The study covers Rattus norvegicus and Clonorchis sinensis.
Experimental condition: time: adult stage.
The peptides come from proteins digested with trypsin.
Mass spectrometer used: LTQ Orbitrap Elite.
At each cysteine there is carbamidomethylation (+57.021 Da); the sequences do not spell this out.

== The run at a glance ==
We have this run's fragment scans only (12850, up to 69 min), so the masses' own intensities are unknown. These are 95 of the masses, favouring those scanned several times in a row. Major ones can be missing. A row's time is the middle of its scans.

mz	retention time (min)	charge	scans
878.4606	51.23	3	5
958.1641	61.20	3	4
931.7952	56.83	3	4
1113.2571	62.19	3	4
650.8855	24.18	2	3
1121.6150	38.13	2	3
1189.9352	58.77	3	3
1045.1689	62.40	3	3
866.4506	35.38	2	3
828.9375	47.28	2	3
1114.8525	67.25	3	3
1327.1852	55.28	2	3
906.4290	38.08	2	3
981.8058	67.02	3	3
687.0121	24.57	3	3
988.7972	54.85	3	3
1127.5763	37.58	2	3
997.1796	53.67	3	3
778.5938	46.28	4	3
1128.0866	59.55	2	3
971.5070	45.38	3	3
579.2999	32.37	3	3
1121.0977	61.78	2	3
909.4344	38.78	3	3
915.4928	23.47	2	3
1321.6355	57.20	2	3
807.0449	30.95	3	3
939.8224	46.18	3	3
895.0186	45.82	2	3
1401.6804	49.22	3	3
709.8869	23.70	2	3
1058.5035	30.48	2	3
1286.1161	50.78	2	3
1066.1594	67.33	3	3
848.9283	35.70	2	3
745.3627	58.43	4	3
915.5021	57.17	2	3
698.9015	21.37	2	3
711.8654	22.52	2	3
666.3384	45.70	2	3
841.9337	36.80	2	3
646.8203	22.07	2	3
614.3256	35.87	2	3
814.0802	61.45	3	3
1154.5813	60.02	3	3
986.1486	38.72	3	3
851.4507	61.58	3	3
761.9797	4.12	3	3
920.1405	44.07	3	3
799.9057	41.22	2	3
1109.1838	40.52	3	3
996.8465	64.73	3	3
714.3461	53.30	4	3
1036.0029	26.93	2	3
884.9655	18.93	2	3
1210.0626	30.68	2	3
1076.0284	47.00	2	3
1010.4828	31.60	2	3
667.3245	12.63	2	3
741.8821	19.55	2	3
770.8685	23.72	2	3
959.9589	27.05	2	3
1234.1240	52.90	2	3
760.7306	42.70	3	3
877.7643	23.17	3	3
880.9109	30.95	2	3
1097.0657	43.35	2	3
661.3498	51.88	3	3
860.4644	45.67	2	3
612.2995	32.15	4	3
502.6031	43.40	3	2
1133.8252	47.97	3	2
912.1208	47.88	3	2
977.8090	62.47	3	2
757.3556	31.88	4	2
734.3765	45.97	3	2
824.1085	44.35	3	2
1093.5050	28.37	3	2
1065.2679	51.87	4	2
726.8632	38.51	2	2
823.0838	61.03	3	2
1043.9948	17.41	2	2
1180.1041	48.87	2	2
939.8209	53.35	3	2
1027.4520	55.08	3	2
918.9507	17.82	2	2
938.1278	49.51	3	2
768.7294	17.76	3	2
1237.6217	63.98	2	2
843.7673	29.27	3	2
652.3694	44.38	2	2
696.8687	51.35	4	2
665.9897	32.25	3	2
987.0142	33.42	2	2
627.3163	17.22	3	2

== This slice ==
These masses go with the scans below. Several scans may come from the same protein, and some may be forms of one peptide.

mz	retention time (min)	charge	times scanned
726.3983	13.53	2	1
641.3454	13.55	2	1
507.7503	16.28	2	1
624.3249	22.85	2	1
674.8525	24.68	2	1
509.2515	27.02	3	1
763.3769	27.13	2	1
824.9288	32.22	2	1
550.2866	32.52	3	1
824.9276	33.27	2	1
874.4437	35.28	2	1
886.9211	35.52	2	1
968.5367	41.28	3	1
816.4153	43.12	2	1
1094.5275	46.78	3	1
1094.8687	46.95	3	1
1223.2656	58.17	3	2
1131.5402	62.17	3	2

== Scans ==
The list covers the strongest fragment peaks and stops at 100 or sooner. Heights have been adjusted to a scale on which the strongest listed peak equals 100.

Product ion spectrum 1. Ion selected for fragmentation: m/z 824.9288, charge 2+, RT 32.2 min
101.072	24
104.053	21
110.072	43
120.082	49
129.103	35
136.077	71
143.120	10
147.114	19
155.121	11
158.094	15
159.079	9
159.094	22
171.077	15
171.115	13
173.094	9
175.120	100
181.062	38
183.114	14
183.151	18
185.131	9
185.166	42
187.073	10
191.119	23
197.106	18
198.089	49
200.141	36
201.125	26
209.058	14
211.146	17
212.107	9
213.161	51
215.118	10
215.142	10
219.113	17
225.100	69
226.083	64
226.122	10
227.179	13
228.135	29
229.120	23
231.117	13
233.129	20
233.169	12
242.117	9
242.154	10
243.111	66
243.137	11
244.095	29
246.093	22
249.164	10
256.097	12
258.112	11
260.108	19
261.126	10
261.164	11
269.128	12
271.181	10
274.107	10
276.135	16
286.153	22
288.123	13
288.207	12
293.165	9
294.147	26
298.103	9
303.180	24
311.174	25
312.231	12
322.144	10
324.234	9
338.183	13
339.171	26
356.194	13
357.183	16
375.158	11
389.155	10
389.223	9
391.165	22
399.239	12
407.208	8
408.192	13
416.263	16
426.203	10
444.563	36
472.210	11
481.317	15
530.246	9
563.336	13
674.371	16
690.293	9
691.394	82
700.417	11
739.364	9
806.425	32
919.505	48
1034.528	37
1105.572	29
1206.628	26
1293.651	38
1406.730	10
Annotation: 101.072: a1; 120.082: imm. F; 158.094: y1-NH3; 175.120: y1; 215.118: a2; 225.100: b2-H2O; 226.083: b2-NH3; 243.111: b2; 286.153: y2-NH3; 288.123: internal TAD; 303.180: y2; 338.183: b3-H2O; 339.171: b3-NH3; 356.194: b3; 389.223: internal QFL; 391.165: internal DQF; 399.239: y3-NH3; 416.263: y3; 426.203: b4-NH3; 472.210: internal DIDQ; 563.336: y4; 674.371: y5-NH3; 691.394: y5; 806.425: y6; 919.505: y7; 1034.528: y8; 1105.572: y9; 1206.628: y10; 1293.651: y11; 1406.730: y12
Rank 1: QNLSTADIDQFLQR
Confidence in the match: 0.99
Lower-ranked matches: none
Protein: Tegument antigen (CSKR_100328, A0A8T1MJ17)

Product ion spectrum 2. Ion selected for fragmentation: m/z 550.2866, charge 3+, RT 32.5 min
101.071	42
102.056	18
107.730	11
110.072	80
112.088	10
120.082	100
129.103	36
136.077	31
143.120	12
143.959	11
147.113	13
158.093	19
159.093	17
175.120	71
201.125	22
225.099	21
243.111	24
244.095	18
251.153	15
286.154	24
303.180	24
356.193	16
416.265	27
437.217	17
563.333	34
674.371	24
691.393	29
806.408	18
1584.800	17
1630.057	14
Same neutral mass as scan 1, at another charge and at about the same time. Shared peaks include scan 1's b2, b3, y1, y2, y3, y4 and y5.
Annotation: 101.071: a1; 112.088: imm. R-NH3; 120.082: imm. F; 158.093: y1-NH3; 175.120: y1; 201.125: internal LS; 225.099: b2-H2O; 243.111: b2; 244.095: internal DQ; 286.154: y2-NH3; 303.180: y2; 356.193: b3; 416.265: y3; 563.333: y4; 674.371: y5-NH3; 691.393: y5
Rank 1: QNLSTADIDQFLQR
Confidence in the match: 0.99
Lower-ranked matches: none
Protein: Tegument antigen (CSKR_100328, A0A8T1MJ17)

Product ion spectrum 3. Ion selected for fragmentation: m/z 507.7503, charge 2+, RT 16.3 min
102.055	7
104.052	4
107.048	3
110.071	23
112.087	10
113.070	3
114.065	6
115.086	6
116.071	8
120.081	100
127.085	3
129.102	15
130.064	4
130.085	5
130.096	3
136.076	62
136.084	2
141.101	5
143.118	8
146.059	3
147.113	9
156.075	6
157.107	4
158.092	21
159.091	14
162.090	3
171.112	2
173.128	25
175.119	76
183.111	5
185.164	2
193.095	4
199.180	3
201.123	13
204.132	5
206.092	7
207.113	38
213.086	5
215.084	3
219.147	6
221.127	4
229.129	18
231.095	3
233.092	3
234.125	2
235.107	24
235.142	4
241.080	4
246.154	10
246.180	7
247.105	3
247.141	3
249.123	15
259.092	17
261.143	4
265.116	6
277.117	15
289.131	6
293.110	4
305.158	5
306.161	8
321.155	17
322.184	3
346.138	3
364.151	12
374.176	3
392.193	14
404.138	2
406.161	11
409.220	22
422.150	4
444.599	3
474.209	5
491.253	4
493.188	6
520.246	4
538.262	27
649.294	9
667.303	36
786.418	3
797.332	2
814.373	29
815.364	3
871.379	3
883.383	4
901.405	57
Annotation: 102.055: imm. E; 112.087: imm. R-NH3; 120.081: imm. F; 136.076: imm. Y; 157.107: y1-H2O; 158.092: y1-NH3; 173.128: a2; 175.119: y1; 183.111: b2-H2O; 201.123: b2; 207.113: internal SF-CO; 229.129: y2-NH3; 231.095: internal EE-CO; 235.107: internal SF; 241.080: internal EE-H2O; 246.154: y2; 249.123: internal FE-CO; 259.092: internal EE; 277.117: internal FE; 346.138: internal SFE-H2O; 364.151: internal SFE; 392.193: y3-NH3; 406.161: internal FEE; 409.220: y3; 520.246: y4-H2O; 538.262: y4; 649.294: y5-H2O; 667.303: y5; 814.373: y6; 901.405: y7
Rank 1: ISFEEYAR
Confidence in the match: 0.99
Lower-ranked matches: none
Protein: Tegument antigen (CSKR_100328, A0A8T1MJ17)

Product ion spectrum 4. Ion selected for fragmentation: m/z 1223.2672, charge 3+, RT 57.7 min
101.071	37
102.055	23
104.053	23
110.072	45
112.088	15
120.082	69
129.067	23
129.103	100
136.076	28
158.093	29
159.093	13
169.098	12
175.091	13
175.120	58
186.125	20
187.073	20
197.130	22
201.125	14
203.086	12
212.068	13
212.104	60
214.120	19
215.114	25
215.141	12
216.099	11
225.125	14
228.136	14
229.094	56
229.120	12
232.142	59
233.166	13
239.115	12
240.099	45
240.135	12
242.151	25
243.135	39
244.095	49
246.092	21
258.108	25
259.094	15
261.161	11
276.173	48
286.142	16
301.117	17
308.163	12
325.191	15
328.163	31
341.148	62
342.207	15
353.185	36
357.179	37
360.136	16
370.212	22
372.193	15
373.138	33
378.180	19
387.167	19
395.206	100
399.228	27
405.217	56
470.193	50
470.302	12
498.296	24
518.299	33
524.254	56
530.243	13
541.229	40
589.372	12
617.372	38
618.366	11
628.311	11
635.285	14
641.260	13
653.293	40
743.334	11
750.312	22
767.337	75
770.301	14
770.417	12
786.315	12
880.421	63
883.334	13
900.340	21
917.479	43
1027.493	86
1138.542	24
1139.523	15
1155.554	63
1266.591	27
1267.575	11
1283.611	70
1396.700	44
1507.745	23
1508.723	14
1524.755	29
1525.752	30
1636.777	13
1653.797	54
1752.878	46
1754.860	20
Annotation: 101.071: imm. Q; 102.055: imm. E; 104.053: imm. M; 112.088: imm. R-NH3; 120.082: imm. F; 136.076: imm. Y; 158.093: y1-NH3; 175.091: internal AM-CO; 175.120: y1; 186.125: internal NV-CO; 187.073: internal GE; 201.125: internal VE-CO; 203.086: internal AM; 212.104: internal PN; 214.120: internal NV; 215.114: y2-NH3; 215.141: internal EL-CO; 216.099: internal NE-CO; 225.125: internal EL-H2O; 228.136: internal LN; 229.094: internal NN; 229.120: internal VE; 232.142: y2; 233.166: internal FL-CO; 240.099: internal EQ-H2O; 242.151: internal QL; 243.135: internal EL; 244.095: internal NE; 246.092: internal MN; 258.108: internal EQ; 259.094: internal EE; 261.161: internal FL; 276.173: b2; 301.117: internal GGGE; 328.163: internal NNV; 341.148: internal EPN; 342.207: internal ELV; 357.179: internal VEQ; 360.136: internal MNN; 370.212: internal QLQ; 373.138: internal NEE; 378.180: y3-NH3; 395.206: y3; 399.228: internal ELVG; 405.217: b3; 470.193: internal EPNE; 470.302: internal KELV; 518.299: b4; 524.254: y4; 541.229: internal PNEEA; 589.372: a5; 617.372: b5; 635.285: y5-H2O; 653.293: y5; 750.312: y6-NH3; 767.337: y6; 770.417: b8-H2O; 880.421: y7; 917.479: b9; 1027.493: y8; 1155.554: y9; 1266.591: y10-NH3; 1283.611: y10; 1396.700: y11; 1524.755: y12; 1525.752: y12 M+1; 1636.777: y13-NH3; 1653.797: y13; 1752.878: y14
Rank 1: FKELVGGGEPNEEAMNNVVEQLQQFLNEEYGR
Confidence in the match: 0.98
Lower-ranked matches: none
Protein: Tegument antigen (CSKR_100328, A0A8T1MJ17)

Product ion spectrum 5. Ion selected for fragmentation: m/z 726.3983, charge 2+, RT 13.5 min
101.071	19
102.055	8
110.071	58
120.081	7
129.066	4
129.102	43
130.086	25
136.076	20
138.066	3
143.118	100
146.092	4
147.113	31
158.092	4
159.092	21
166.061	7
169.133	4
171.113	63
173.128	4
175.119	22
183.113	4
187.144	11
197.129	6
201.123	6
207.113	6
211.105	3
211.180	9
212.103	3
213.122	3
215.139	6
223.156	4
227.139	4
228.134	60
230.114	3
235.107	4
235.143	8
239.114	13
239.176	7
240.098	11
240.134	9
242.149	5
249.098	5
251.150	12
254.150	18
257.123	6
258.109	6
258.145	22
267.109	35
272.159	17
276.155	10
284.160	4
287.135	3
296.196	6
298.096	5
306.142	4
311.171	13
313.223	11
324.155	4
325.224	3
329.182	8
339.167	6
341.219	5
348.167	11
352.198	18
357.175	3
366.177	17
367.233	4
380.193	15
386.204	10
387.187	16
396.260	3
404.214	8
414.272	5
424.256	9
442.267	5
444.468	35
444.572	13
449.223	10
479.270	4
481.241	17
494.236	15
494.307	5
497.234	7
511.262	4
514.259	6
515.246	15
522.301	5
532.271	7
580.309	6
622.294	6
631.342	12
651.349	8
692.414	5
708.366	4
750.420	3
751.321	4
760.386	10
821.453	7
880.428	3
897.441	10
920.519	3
Annotation: 101.071: imm. Q; 102.055: imm. E; 110.071: imm. H; 129.102: y1-H2O; 130.086: y1-NH3; 143.118: a2; 147.113: y1; 171.113: b2; 187.144: internal LT-CO; 197.129: internal LT-H2O; 215.139: internal LT; 223.156: internal IH-CO; 228.134: b3; 230.114: internal QE-CO; 239.114: internal HE-CO; 240.098: internal QE-H2O; 249.098: internal HE-H2O; 251.150: internal IH; 254.150: internal GLT-H2O; 257.123: internal QQ; 258.109: internal QE; 258.145: y2-H2O; 267.109: internal HE; 272.159: internal GLT; 276.155: y2; 313.223: a4; 339.167: internal EVQ-H2O; 341.219: b4; 348.167: internal HEV-H2O; 352.198: internal TIH; 357.175: internal EVQ; 366.177: internal HEV; 380.193: internal IHE; 386.204: y3-H2O; 387.187: y3-NH3; 404.214: y3; 414.272: a5; 424.256: b5-H2O; 442.267: b5; 449.223: y7++; 481.241: internal TIHE; 494.236: internal HEVQ; 514.259: y4-H2O; 515.246: y4-NH3; 532.271: y4; 580.309: b11-NH3++; 631.342: y5; 692.414: b7; 760.386: y6; 821.453: b8; 897.441: y7; 920.519: b9
Rank 1: GLGLTIHEVQQEK
Confidence in the match: 0.99
Lower-ranked matches: none
Protein: Tegument antigen (CSKR_100328, A0A8T1MJ17)

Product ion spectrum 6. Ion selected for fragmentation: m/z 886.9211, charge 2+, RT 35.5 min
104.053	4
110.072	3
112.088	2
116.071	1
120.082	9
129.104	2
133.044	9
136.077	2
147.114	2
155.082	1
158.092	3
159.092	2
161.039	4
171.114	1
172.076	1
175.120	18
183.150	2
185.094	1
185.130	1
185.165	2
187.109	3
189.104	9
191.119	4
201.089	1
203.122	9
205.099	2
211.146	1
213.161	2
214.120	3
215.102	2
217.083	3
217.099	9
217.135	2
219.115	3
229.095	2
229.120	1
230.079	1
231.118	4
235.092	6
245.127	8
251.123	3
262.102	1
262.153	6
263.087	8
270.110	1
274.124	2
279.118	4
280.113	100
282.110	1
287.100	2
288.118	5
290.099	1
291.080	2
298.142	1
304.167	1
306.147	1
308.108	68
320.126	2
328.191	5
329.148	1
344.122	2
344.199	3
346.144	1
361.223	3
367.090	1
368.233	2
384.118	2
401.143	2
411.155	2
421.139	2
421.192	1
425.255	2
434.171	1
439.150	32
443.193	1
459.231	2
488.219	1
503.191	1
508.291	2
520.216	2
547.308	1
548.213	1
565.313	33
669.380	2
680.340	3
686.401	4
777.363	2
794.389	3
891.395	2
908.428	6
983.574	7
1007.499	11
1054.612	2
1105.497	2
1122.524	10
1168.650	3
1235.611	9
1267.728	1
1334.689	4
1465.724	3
Annotation: 104.053: imm. M; 112.088: imm. R-NH3; 120.082: imm. F; 133.044: a1; 158.092: y1-NH3; 175.120: y1; 185.165: internal VL-CO; 187.109: internal VS; 203.122: internal MV-CO; 205.099: internal GF; 213.161: internal VL; 214.120: internal VN; 215.102: internal DV; 229.095: internal NN; 229.120: internal LD; 230.079: internal ND; 231.118: internal MV; 245.127: y2-NH3; 251.123: internal FM-CO; 262.153: y2; 279.118: internal FM; 280.113: a2; 287.100: internal NDG; 290.099: b2-H2O; 304.167: internal GFV; 308.108: b2; 320.126: internal DGF; 328.191: internal VLD; 329.148: internal DVN; 344.122: internal NND; 344.199: y3-NH3; 361.223: y3; 401.143: internal NNDG; 411.155: a3; 421.139: b3-H2O; 434.171: internal NDGF; 439.150: b3; 443.193: internal DVNN; 459.231: internal MVLD; 508.291: y4; 547.308: y5-H2O; 565.313: y5; 680.340: y6; 777.363: y7-NH3; 794.389: y7; 891.395: y8-NH3; 908.428: y8; 1007.499: y9; 1105.497: y10-NH3; 1122.524: y10; 1235.611: y11; 1334.689: y12; 1465.724: y13
Rank 1: CFMVLDVNNDGFVSR
Confidence in the match: 0.99
Lower-ranked matches: none
Protein: Tegument antigen (CSKR_100328, A0A8T1MJ17)

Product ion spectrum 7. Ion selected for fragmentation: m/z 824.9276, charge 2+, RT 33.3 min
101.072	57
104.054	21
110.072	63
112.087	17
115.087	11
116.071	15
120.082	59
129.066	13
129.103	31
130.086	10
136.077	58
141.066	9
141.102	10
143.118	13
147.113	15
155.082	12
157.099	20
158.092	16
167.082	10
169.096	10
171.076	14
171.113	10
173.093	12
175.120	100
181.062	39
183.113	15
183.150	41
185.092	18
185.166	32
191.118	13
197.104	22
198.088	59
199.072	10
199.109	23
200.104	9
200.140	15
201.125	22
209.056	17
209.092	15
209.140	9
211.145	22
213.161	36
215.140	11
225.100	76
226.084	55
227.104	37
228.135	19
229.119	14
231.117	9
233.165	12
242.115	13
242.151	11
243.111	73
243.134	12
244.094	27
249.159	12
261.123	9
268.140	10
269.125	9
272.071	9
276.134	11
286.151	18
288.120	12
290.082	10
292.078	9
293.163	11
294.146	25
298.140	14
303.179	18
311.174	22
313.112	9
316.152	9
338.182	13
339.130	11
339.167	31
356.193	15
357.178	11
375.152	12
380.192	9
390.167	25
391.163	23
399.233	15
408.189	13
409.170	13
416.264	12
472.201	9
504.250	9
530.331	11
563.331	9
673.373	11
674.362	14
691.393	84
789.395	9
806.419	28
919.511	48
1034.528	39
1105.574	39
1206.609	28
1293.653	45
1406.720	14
The same precursor as scan 1. The peaks in common include scan 1's y5, y6, y7, y8, y9, y10, y11 and y12.
Annotation: 101.072: a1; 112.087: imm. R-NH3; 120.082: imm. F; 155.082: internal TA-H2O; 158.092: y1-NH3; 173.093: internal TA; 175.120: y1; 183.113: internal LS-H2O; 200.140: internal NL-CO; 201.125: internal LS; 225.100: b2-H2O; 226.084: b2-NH3; 228.135: internal NL; 229.119: internal DI; 242.151: internal LQ; 243.111: b2; 244.094: internal DQ; 276.134: internal QF; 286.151: y2-NH3; 288.120: internal TAD; 303.179: y2; 338.182: b3-H2O; 339.167: b3-NH3; 356.193: b3; 357.178: internal IDQ; 375.152: internal STAD; 391.163: internal DQF; 399.233: y3-NH3; 416.264: y3; 504.250: internal IDQF; 563.331: y4; 674.362: y5-NH3; 691.393: y5; 789.395: y6-NH3; 806.419: y6; 919.511: y7; 1034.528: y8; 1105.574: y9; 1206.609: y10; 1293.653: y11; 1406.720: y12
Rank 1: QNLSTADIDQFLQR
Confidence in the match: 0.99
Lower-ranked matches: none
Protein: Tegument antigen (CSKR_100328, A0A8T1MJ17)

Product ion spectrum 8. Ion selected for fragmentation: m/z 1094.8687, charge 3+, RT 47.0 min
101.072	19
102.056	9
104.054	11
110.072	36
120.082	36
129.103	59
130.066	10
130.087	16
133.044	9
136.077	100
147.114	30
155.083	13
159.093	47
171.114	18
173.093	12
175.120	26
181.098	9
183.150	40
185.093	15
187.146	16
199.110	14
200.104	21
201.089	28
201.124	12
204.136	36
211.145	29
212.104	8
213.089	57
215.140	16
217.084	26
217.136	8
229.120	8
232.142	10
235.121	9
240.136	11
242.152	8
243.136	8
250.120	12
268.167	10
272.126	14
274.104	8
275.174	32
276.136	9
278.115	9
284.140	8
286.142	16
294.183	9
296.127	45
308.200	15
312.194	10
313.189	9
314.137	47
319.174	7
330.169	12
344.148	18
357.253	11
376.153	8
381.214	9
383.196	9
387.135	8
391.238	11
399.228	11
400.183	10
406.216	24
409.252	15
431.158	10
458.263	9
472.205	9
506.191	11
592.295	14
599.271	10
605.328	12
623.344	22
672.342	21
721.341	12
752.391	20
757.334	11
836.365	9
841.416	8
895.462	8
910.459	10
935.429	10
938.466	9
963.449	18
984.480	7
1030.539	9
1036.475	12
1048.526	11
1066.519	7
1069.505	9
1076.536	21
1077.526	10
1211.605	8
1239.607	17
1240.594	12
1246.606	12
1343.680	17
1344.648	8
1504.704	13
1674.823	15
Annotation: 101.072: imm. Q; 102.056: imm. E; 104.054: imm. M; 120.082: imm. F; 129.103: y1-H2O; 130.087: y1-NH3; 136.077: imm. Y; 147.114: y1; 159.093: imm. W; 173.093: b3++; 199.110: b2-NH3; 204.136: y2; 274.104: internal GDT; 275.174: y3; 286.142: internal IGD; 294.183: internal PLT-H2O; 296.127: internal PDT-H2O; 308.200: internal PPL; 312.194: internal PLT; 314.137: internal PDT; 330.169: internal SEL; 344.148: internal DDL; 376.153: internal YPD; 406.216: y4; 431.158: internal DEW; 458.263: b4; 472.205: internal QDDL; 506.191: internal FQDD; 592.295: y5; 599.271: internal PDTIGD; 605.328: b5; 623.344: internal PPLTVD; 672.342: y12++; 721.341: y6; 836.365: y7; 935.429: y8; 963.449: b8; 1036.475: y9; 1076.536: b9; 1211.605: a10; 1239.607: b10; 1343.680: y12
Rank 1: KSELFQDDLYPDTIGDTPPLTVDEWMAGK via the M+1 peak
Confidence in the match: 0.99
Lower-ranked matches: none
Protein: Coronin (CLF_101250, H2KP26)

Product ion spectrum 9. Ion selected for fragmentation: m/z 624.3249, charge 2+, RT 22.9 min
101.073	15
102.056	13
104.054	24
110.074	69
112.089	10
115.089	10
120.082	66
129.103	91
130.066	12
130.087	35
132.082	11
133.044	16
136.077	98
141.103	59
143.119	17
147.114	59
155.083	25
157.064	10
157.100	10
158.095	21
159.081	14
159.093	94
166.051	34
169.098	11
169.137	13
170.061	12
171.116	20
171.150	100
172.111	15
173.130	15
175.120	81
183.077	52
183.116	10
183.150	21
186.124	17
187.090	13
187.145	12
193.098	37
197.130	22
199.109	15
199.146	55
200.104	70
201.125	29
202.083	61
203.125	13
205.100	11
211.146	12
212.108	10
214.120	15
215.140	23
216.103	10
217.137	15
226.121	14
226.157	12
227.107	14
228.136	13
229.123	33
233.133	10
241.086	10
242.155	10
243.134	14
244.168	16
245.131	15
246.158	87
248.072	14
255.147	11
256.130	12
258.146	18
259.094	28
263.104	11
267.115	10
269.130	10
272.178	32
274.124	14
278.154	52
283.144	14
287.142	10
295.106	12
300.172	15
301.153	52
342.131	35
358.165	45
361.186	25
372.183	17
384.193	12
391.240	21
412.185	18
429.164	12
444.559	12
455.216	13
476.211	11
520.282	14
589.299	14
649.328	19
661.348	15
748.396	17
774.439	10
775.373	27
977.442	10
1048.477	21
Annotation: 101.073: imm. Q; 102.056: imm. E; 104.054: imm. M; 129.103: y1-H2O; 130.087: y1-NH3; 147.114: y1; 172.111: a2; 183.077: b2-NH3; 200.104: b2; 269.130: b3-H2O; 278.154: y2; 391.240: y3; 520.282: y4; 649.328: y5; 748.396: y6
Rank 1: AQSNVVEELMK
Confidence in the match: 0.99
Lower-ranked matches: none
Protein: Tegument antigen (CSKR_100328, A0A8T1MJ17)

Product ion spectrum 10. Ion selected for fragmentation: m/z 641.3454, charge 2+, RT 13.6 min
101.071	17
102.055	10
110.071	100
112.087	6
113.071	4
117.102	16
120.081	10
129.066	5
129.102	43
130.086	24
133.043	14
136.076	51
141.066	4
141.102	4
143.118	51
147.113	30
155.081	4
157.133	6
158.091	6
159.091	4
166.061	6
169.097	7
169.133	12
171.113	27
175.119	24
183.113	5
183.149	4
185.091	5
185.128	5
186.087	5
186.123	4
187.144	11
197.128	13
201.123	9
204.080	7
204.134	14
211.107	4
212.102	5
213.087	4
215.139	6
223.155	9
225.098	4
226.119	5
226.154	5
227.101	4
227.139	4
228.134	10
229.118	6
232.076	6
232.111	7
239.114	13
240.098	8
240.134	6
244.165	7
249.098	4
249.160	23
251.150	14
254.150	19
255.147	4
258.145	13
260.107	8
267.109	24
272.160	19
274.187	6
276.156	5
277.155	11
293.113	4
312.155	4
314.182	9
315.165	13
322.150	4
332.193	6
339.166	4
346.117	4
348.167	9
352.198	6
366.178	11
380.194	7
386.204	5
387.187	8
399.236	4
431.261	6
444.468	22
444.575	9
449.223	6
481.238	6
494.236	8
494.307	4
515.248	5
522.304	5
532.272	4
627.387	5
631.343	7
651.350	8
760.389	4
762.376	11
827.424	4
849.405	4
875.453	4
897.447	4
Compared with scan 5, the neutral mass is about 170.11 Da lighter. Shared peaks include that scan's b2, y1, y2, y4, y5, y6, y7 and y7++. Shifted by that mass: that scan's b5 to 272.160 (b3 here), b7 to 522.304 (b5 here), b8 to 651.350 (b6 here).
Annotation: 101.071: imm. Q; 102.055: imm. E; 110.071: imm. H; 129.102: y1-H2O; 130.086: y1-NH3; 143.118: a2; 147.113: y1; 171.113: b2; 244.165: a3; 254.150: b3-H2O; 258.145: y2-H2O; 272.160: b3; 276.156: y2; 348.167: internal HEV-H2O; 352.198: internal TIH; 366.178: internal HEV; 380.194: internal IHE; 386.204: y3-H2O; 387.187: y3-NH3; 449.223: y7++; 481.238: internal TIHE; 494.236: internal HEVQ; 494.307: a5; 515.248: y4-NH3; 522.304: b5; 532.272: y4; 631.343: y5; 651.350: b6; 760.389: y6; 897.447: y7
Rank 1: GLTIHEVQQEK
Confidence in the match: 0.99
Lower-ranked matches: none
Protein: Tegument antigen (CSKR_100328, A0A8T1MJ17)

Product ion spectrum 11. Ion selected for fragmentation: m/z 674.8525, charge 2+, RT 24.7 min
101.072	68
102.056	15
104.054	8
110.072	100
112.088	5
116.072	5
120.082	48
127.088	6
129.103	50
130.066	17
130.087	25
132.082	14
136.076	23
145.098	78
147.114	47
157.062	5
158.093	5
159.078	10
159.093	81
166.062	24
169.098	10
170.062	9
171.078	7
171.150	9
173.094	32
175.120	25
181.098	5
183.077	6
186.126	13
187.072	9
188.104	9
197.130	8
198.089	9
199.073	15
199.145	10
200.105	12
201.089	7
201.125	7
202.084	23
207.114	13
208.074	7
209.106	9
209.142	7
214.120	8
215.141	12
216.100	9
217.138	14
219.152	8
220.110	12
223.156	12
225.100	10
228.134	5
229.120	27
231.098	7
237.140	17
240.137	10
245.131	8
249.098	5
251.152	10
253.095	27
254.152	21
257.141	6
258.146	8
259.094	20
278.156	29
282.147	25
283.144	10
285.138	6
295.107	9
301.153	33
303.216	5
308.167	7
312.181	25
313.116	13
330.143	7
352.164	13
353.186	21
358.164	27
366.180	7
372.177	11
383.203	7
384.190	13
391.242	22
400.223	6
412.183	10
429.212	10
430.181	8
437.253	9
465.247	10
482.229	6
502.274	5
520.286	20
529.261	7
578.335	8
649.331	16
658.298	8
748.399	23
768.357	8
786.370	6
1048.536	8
Compared with scan 9, this peptide measures about 101.06 Da heavier. Shared peaks include scan 9's y1, y2, y3, y4, y5 and y6. Moved by the same mass: scan 9's b2 to 301.153 (b3 here).
Annotation: 101.072: imm. Q; 102.056: imm. E; 104.054: imm. M; 129.103: y1-H2O; 130.087: y1-NH3; 145.098: a2; 147.114: y1; 173.094: b2; 278.156: y2; 283.144: b3-H2O; 301.153: b3; 330.143: internal QSN; 358.164: internal VEE; 372.177: internal EEL; 391.242: y3; 400.223: internal SNVV; 429.212: internal QSNV; 502.274: y4-H2O; 520.286: y4; 649.331: y5; 748.399: y6; 1048.536: y9
Rank 1: TAQSNVVEELMK
Confidence in the match: 0.99
Lower-ranked matches: none
Protein: Tegument antigen (CSKR_100328, A0A8T1MJ17)

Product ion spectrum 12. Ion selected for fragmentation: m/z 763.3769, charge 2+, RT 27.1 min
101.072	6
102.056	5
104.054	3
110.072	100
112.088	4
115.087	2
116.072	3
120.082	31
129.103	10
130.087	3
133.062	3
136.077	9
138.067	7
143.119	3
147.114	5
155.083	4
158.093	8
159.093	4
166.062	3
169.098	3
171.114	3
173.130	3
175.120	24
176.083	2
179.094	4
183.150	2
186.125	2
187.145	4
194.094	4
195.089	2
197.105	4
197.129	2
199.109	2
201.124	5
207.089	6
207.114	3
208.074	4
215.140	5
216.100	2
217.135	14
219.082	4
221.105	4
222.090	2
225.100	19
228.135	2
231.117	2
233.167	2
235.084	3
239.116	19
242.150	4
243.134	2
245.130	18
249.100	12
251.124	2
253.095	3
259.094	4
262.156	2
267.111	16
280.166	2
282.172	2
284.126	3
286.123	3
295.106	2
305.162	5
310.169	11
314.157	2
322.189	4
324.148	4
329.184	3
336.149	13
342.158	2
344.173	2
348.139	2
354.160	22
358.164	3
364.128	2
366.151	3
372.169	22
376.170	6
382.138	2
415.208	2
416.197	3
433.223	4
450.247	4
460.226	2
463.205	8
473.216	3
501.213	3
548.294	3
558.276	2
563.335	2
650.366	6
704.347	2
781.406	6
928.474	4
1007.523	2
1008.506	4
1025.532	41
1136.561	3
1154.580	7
Annotation: 101.072: imm. Q; 102.056: imm. E; 104.054: imm. M; 110.072: imm. H; 112.088: imm. R-NH3; 120.082: imm. F; 158.093: y1-NH3; 173.130: internal SL-CO; 175.120: y1; 197.105: internal SH-CO; 201.124: internal SL; 207.089: internal SH-H2O; 207.114: a2; 217.135: internal PF-CO; 219.082: internal MS; 225.100: internal SH; 239.116: internal HE-CO; 242.150: internal LQ; 245.130: internal PF; 249.100: internal HE-H2O; 267.111: internal HE; 305.162: y2-NH3; 322.189: y2; 329.184: internal SLQ; 344.173: a3; 348.139: internal FMS-H2O; 354.160: b3-H2O; 366.151: internal FMS; 372.169: b3; 376.170: internal PFM; 433.223: y3-NH3; 450.247: y3; 460.226: internal MSLQ; 463.205: internal PFMS; 473.216: a4; 501.213: b4; 563.335: y4; 650.366: y5; 704.347: internal PFMSLQ; 781.406: y6; 928.474: y7; 1007.523: y8-H2O; 1008.506: y8-NH3; 1025.532: y8; 1136.561: y9-H2O; 1154.580: y9
Rank 1: FSHEPFMSLQFR
Confidence in the match: 0.99
Lower-ranked matches: none
Protein: Tegument antigen (CSKR_100328, A0A8T1MJ17)

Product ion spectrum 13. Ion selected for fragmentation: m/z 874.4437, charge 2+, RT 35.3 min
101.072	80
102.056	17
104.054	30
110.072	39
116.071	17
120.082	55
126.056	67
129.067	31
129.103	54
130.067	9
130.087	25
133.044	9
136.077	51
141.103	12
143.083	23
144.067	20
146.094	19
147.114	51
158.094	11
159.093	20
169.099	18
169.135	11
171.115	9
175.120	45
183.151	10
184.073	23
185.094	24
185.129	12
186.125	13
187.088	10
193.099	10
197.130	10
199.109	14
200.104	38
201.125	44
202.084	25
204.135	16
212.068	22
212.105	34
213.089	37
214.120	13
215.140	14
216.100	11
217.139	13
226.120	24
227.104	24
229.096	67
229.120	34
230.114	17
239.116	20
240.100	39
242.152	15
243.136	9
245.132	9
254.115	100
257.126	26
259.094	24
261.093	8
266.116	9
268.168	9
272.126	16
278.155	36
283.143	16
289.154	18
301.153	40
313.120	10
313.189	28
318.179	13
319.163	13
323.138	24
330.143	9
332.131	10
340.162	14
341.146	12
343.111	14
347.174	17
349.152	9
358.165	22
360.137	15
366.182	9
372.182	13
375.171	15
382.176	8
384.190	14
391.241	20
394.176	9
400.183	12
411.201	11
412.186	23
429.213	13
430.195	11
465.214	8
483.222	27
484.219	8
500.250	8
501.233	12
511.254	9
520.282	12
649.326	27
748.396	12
Relative to scan 11, the neutral mass is about 399.18 Da heavier. Shared peaks include scan 11's y1, y2, y3, y4, y5 and y6.
Annotation: 101.072: imm. Q; 102.056: imm. E; 104.054: imm. M; 116.071: a1; 129.103: y1-H2O; 130.087: y1-NH3; 144.067: b1; 147.114: y1; 254.115: b2-H2O; 272.126: b2; 278.155: y2; 283.143: internal QTA-H2O; 301.153: internal QTA; 313.189: internal NVV; 330.143: internal QSN; 358.165: internal VEE; 372.182: internal EEL; 382.176: b3-H2O; 391.241: y3; 400.183: b3; 429.213: internal QQTA; 483.222: b4-H2O; 501.233: b4; 520.282: y4; 649.326: y5; 748.396: y6
Rank 1: [+42.0106]-TQQTAQSNVVEELMK
Confidence in the match: 0.99
Lower-ranked matches: none
Protein: Tegument antigen (CSKR_100328, A0A8T1MJ17)

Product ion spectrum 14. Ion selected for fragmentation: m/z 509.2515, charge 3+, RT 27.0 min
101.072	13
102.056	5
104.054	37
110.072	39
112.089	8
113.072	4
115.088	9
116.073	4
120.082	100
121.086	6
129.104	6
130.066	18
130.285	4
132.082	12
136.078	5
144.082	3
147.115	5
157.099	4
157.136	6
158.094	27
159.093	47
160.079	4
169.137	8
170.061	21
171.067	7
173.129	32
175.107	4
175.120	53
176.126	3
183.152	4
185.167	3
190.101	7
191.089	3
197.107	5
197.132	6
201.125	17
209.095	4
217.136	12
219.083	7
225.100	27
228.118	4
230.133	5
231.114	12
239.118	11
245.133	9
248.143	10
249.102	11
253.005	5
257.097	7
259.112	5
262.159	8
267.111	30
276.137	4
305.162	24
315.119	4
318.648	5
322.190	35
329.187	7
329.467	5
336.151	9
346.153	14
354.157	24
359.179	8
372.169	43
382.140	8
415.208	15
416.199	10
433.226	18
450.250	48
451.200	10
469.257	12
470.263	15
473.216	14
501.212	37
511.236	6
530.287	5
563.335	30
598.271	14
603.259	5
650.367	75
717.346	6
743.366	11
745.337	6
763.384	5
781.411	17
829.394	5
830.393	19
The same neutral mass as scan 12, in a different charge state and at about the same time. Shared peaks include that scan's b3, b4, y1, y2, y3, y4, y5 and y6.
Annotation: 101.072: imm. Q; 102.056: imm. E; 104.054: imm. M; 110.072: imm. H; 112.089: imm. R-NH3; 120.082: imm. F; 121.086: imm. F M+1; 158.094: y1-NH3; 173.129: internal SL-CO; 175.120: y1; 176.126: y1 M+1; 191.089: internal MS-CO; 197.107: internal SH-CO; 201.125: internal SL; 219.083: internal MS; 225.100: internal SH; 239.118: internal HE-CO; 248.143: internal QF-CO; 249.102: internal HE-H2O; 267.111: internal HE; 276.137: internal QF; 305.162: y2-NH3; 322.190: y2; 329.187: internal SLQ; 354.157: b3-H2O; 372.169: b3; 433.226: y3-NH3; 450.250: y3; 451.200: internal SHEP; 473.216: a4; 501.212: b4; 511.236: internal HEPF; 563.335: y4; 598.271: b5; 650.367: y5; 717.346: a6; 745.337: b6; 781.411: y6
Rank 1: FSHEPFMSLQFR
Confidence in the match: 0.99
Lower-ranked matches: none
Protein: Tegument antigen (CSKR_100328, A0A8T1MJ17)

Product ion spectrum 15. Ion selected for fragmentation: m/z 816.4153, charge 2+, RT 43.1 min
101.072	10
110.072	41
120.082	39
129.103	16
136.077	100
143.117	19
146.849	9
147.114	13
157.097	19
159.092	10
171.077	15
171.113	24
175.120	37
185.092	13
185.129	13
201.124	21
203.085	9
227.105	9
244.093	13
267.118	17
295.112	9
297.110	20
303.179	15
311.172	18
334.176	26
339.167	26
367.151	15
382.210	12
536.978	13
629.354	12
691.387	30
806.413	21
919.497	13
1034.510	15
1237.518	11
Compared with scan 2, the neutral mass is about 17.02 Da lighter. Shared peaks include that scan's y1, y2 and y5. Shifted by that mass: scan 2's b3 to 339.167.
Annotation: 101.072: imm. Q; 120.082: imm. F; 175.120: y1; 303.179: y2; 311.172: a3; 339.167: b3; 691.387: y5; 806.413: y6; 919.497: y7; 1034.510: y8
Rank 1: [-17.0265]-QNLSTADIDQFLQR
Confidence in the match: 0.99
Lower-ranked matches: none
Protein: Tegument antigen (CSKR_100328, A0A8T1MJ17)

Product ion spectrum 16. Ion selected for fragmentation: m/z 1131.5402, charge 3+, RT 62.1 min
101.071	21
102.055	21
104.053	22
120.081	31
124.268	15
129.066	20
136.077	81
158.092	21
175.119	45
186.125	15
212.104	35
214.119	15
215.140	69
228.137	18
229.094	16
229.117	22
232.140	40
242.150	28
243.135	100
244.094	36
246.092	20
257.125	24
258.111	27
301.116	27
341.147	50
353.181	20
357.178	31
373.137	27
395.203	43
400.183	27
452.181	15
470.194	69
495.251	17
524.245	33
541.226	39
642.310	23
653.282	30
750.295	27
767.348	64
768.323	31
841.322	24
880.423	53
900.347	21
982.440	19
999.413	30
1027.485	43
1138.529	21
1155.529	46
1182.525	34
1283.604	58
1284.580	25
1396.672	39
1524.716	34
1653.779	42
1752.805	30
Relative to scan 4, the neutral mass is about 275.18 Da lighter. The peaks in common include scan 4's y4, y5, y7, y8, y9, y10, y11 and y13. Moved by the same mass: scan 4's b9 to 642.310 (b7 here).
Annotation: 101.071: imm. Q; 102.055: a1; 104.053: imm. M; 120.081: imm. F; 136.077: imm. Y; 158.092: y1-NH3; 175.119: y1; 186.125: internal NV-CO; 212.104: internal PN; 214.119: internal NV; 215.140: a2; 229.094: internal NN; 229.117: internal VE; 232.140: y2; 242.150: internal QL; 243.135: b2; 244.094: internal NE; 246.092: internal MN; 257.125: internal QQ; 301.116: internal GGGE; 341.147: internal EPN; 357.178: internal VEQ; 373.137: internal NEE; 395.203: y3; 495.251: b6-H2O; 524.245: y4; 541.226: internal PNEEA; 642.310: b7; 653.282: y5; 750.295: y6-NH3; 880.423: y7; 982.440: b10; 1027.485: y8; 1138.529: y9-NH3; 1155.529: y9; 1182.525: b12; 1283.604: y10; 1396.672: y11; 1524.716: y12; 1653.779: y13
Rank 1: ELVGGGEPNEEAMNNVVEQLQQFLNEEYGR
Confidence in the match: 0.99
Lower-ranked matches: none
Protein: Tegument antigen (CSKR_100328, A0A8T1MJ17)

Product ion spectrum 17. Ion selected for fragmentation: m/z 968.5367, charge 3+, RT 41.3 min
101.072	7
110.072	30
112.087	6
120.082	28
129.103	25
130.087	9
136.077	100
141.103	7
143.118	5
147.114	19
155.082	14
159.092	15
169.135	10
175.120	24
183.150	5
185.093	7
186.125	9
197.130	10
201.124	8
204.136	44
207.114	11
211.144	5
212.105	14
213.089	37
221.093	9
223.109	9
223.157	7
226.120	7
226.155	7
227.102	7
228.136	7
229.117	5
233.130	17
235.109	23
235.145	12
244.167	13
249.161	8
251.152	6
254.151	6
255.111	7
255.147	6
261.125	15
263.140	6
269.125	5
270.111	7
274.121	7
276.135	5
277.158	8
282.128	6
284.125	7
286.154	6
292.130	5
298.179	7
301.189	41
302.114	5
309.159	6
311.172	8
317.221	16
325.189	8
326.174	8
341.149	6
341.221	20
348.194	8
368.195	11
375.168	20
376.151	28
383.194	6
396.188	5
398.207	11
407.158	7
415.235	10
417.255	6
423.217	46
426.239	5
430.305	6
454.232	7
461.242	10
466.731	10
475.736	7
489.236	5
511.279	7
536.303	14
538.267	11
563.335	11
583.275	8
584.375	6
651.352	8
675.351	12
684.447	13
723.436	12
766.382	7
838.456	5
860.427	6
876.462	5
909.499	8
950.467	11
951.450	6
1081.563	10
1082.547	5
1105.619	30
Annotation: 101.072: imm. Q; 110.072: imm. H; 112.087: imm. R-NH3; 159.092: imm. W; 175.120: y1; 286.154: b2; 423.217: b3; 511.279: y4; 536.303: b4; 723.436: y6; 838.456: y7; 909.499: y8; 1105.619: y10
Rank 1: VWHIPEGGLEPGVNLTVPVADLVAHQR
Confidence in the match: 0.90
Lower-ranked matches: none
Protein: Coronin (CLF_101250, H2KP26)

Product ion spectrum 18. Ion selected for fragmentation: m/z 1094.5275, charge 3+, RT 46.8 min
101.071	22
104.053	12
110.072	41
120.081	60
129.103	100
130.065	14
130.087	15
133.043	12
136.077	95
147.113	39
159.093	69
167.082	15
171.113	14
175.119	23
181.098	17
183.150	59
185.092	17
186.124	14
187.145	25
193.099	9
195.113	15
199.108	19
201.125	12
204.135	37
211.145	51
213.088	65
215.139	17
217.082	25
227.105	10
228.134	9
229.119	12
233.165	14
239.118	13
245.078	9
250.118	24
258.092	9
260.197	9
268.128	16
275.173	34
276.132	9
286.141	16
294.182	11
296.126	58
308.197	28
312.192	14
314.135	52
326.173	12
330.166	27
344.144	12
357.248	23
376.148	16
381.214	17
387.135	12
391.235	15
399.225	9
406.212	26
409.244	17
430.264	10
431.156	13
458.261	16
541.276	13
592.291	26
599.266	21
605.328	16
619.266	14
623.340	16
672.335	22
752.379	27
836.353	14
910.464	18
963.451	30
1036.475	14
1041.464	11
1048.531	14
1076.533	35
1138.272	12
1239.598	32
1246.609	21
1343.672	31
Annotation: 101.071: imm. Q; 104.053: imm. M; 120.081: imm. F; 129.103: y1-H2O; 130.087: y1-NH3; 136.077: imm. Y; 147.113: y1; 159.093: imm. W; 186.124: y2-H2O; 199.108: b2-NH3; 204.135: y2; 275.173: y3; 286.141: internal IGD; 294.182: internal PLT-H2O; 296.126: internal PDT-H2O; 308.197: internal PPL; 312.192: internal PLT; 314.135: internal PDT; 330.166: internal SEL; 344.144: internal DDL; 376.148: internal YPD; 406.212: y4; 409.244: internal TPPL; 430.264: a4; 431.156: internal DEW; 458.261: b4; 592.291: y5; 599.266: internal PDTIGD; 605.328: b5; 623.340: internal PPLTVD; 672.335: y12++; 836.353: y7; 963.451: b8; 1036.475: y9; 1048.531: a9; 1076.533: b9; 1239.598: b10; 1246.609: y11; 1343.672: y12
Rank 1: KSELFQDDLYPDTIGDTPPLTVDEWMAGK
Confidence in the match: 0.99
Lower-ranked matches: none
Protein: Coronin (CLF_101250, H2KP26)

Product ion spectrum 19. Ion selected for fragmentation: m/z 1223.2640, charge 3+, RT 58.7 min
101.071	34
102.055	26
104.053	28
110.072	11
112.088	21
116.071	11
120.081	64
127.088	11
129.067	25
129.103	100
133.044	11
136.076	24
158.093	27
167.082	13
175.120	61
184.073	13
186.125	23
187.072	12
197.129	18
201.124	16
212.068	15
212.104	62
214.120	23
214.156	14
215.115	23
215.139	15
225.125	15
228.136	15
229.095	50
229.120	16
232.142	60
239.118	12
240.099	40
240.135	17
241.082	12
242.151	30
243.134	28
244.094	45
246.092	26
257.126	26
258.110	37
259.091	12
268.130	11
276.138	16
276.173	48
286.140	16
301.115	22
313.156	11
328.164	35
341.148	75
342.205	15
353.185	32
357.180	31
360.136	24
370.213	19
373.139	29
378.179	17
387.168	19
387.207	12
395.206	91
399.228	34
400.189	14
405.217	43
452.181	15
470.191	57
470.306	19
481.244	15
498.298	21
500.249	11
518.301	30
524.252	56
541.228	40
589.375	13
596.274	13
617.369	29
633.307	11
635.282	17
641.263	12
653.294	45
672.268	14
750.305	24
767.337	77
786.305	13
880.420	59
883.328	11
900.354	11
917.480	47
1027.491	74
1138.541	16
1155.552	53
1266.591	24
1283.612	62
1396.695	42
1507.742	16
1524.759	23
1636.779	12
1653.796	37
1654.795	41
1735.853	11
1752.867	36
Same precursor as scan 4. Recurring here: scan 4's y7, y8, y9, y10, y11, y12, y13 and y14.
Annotation: 101.071: imm. Q; 102.055: imm. E; 104.053: imm. M; 112.088: imm. R-NH3; 120.081: imm. F; 136.076: imm. Y; 158.093: y1-NH3; 175.120: y1; 186.125: internal NV-CO; 187.072: internal GE; 201.124: internal VE-CO; 212.104: internal PN; 214.120: internal NV; 214.156: internal QL-CO; 215.115: y2-NH3; 215.139: internal EL-CO; 225.125: internal EL-H2O; 228.136: internal LN; 229.095: internal NN; 229.120: internal VE; 232.142: y2; 240.099: internal EQ-H2O; 242.151: internal QL; 243.134: internal EL; 244.094: internal NE; 246.092: internal MN; 257.126: internal QQ; 258.110: internal EQ; 276.138: internal QF; 276.173: b2; 301.115: internal GGGE; 328.164: internal NNV; 341.148: internal EPN; 342.205: internal ELV; 357.180: internal VEQ; 360.136: internal MNN; 370.213: internal QLQ; 373.139: internal NEE; 378.179: y3-NH3; 387.207: b3-H2O; 395.206: y3; 399.228: internal ELVG; 405.217: b3; 470.191: internal EPNE; 518.301: b4; 524.252: y4; 541.228: internal PNEEA; 589.375: a5; 617.369: b5; 633.307: y10-H2O++; 635.282: y5-H2O; 653.294: y5; 672.268: internal PNEEAM; 750.305: y6-NH3; 767.337: y6; 880.420: y7; 917.480: b9; 1027.491: y8; 1155.552: y9; 1266.591: y10-NH3; 1283.612: y10; 1396.695: y11; 1524.759: y12; 1636.779: y13-NH3; 1653.796: y13; 1654.795: y13 M+1; 1735.853: y14-NH3; 1752.867: y14
Rank 1: FKELVGGGEPNEEAMNNVVEQLQQFLNEEYGR
Confidence in the match: 0.98
Lower-ranked matches: none
Protein: Tegument antigen (CSKR_100328, A0A8T1MJ17)

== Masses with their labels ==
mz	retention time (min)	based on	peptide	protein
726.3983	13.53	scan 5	GLGLTIHEVQQEK	Tegument antigen (A0A8T1MJ17)
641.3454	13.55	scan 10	GLTIHEVQQEK	Tegument antigen (A0A8T1MJ17)
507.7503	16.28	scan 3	ISFEEYAR	Tegument antigen (A0A8T1MJ17)
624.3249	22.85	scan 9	AQSNVVEELMK	Tegument antigen (A0A8T1MJ17)
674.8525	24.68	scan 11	TAQSNVVEELMK	Tegument antigen (A0A8T1MJ17)
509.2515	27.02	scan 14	FSHEPFMSLQFR	Tegument antigen (A0A8T1MJ17)
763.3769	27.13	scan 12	FSHEPFMSLQFR	Tegument antigen (A0A8T1MJ17)
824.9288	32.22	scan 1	QNLSTADIDQFLQR	Tegument antigen (A0A8T1MJ17)
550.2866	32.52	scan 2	QNLSTADIDQFLQR	Tegument antigen (A0A8T1MJ17)
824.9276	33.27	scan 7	QNLSTADIDQFLQR	Tegument antigen (A0A8T1MJ17)
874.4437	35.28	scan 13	[+42.0106]-TQQTAQSNVVEELMK	Tegument antigen (A0A8T1MJ17)
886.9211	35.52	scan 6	CFMVLDVNNDGFVSR	Tegument antigen (A0A8T1MJ17)
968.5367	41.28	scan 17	VWHIPEGGLEPGVNLTVPVADLVAHQR	Coronin (H2KP26)
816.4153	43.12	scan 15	[-17.0265]-QNLSTADIDQFLQR	Tegument antigen (A0A8T1MJ17)
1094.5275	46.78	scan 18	KSELFQDDLYPDTIGDTPPLTVDEWMAGK	Coronin (H2KP26)
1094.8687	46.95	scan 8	KSELFQDDLYPDTIGDTPPLTVDEWMAGK via the M+1 peak	Coronin (H2KP26)
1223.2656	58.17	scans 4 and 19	FKELVGGGEPNEEAMNNVVEQLQQFLNEEYGR	Tegument antigen (A0A8T1MJ17)
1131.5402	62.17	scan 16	ELVGGGEPNEEAMNNVVEQLQQFLNEEYGR	Tegument antigen (A0A8T1MJ17)

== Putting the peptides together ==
- Scans 1, 2, 3, 4, 5, 6, 7, 9, 10, 11, 12, 13, 14, 15, 16 and 19: 11 peptides of Tegument antigen (CSKR_100328, A0A8T1MJ17). These scans cover residues 2-31, 41-54, 63-83, 123-154 and 169-180 of its 195 residues.
- Scans 8, 17 and 18: 2 peptides of Coronin (CLF_101250, H2KP26). These scans cover residues 105-131 and 351-379 of its 545 residues.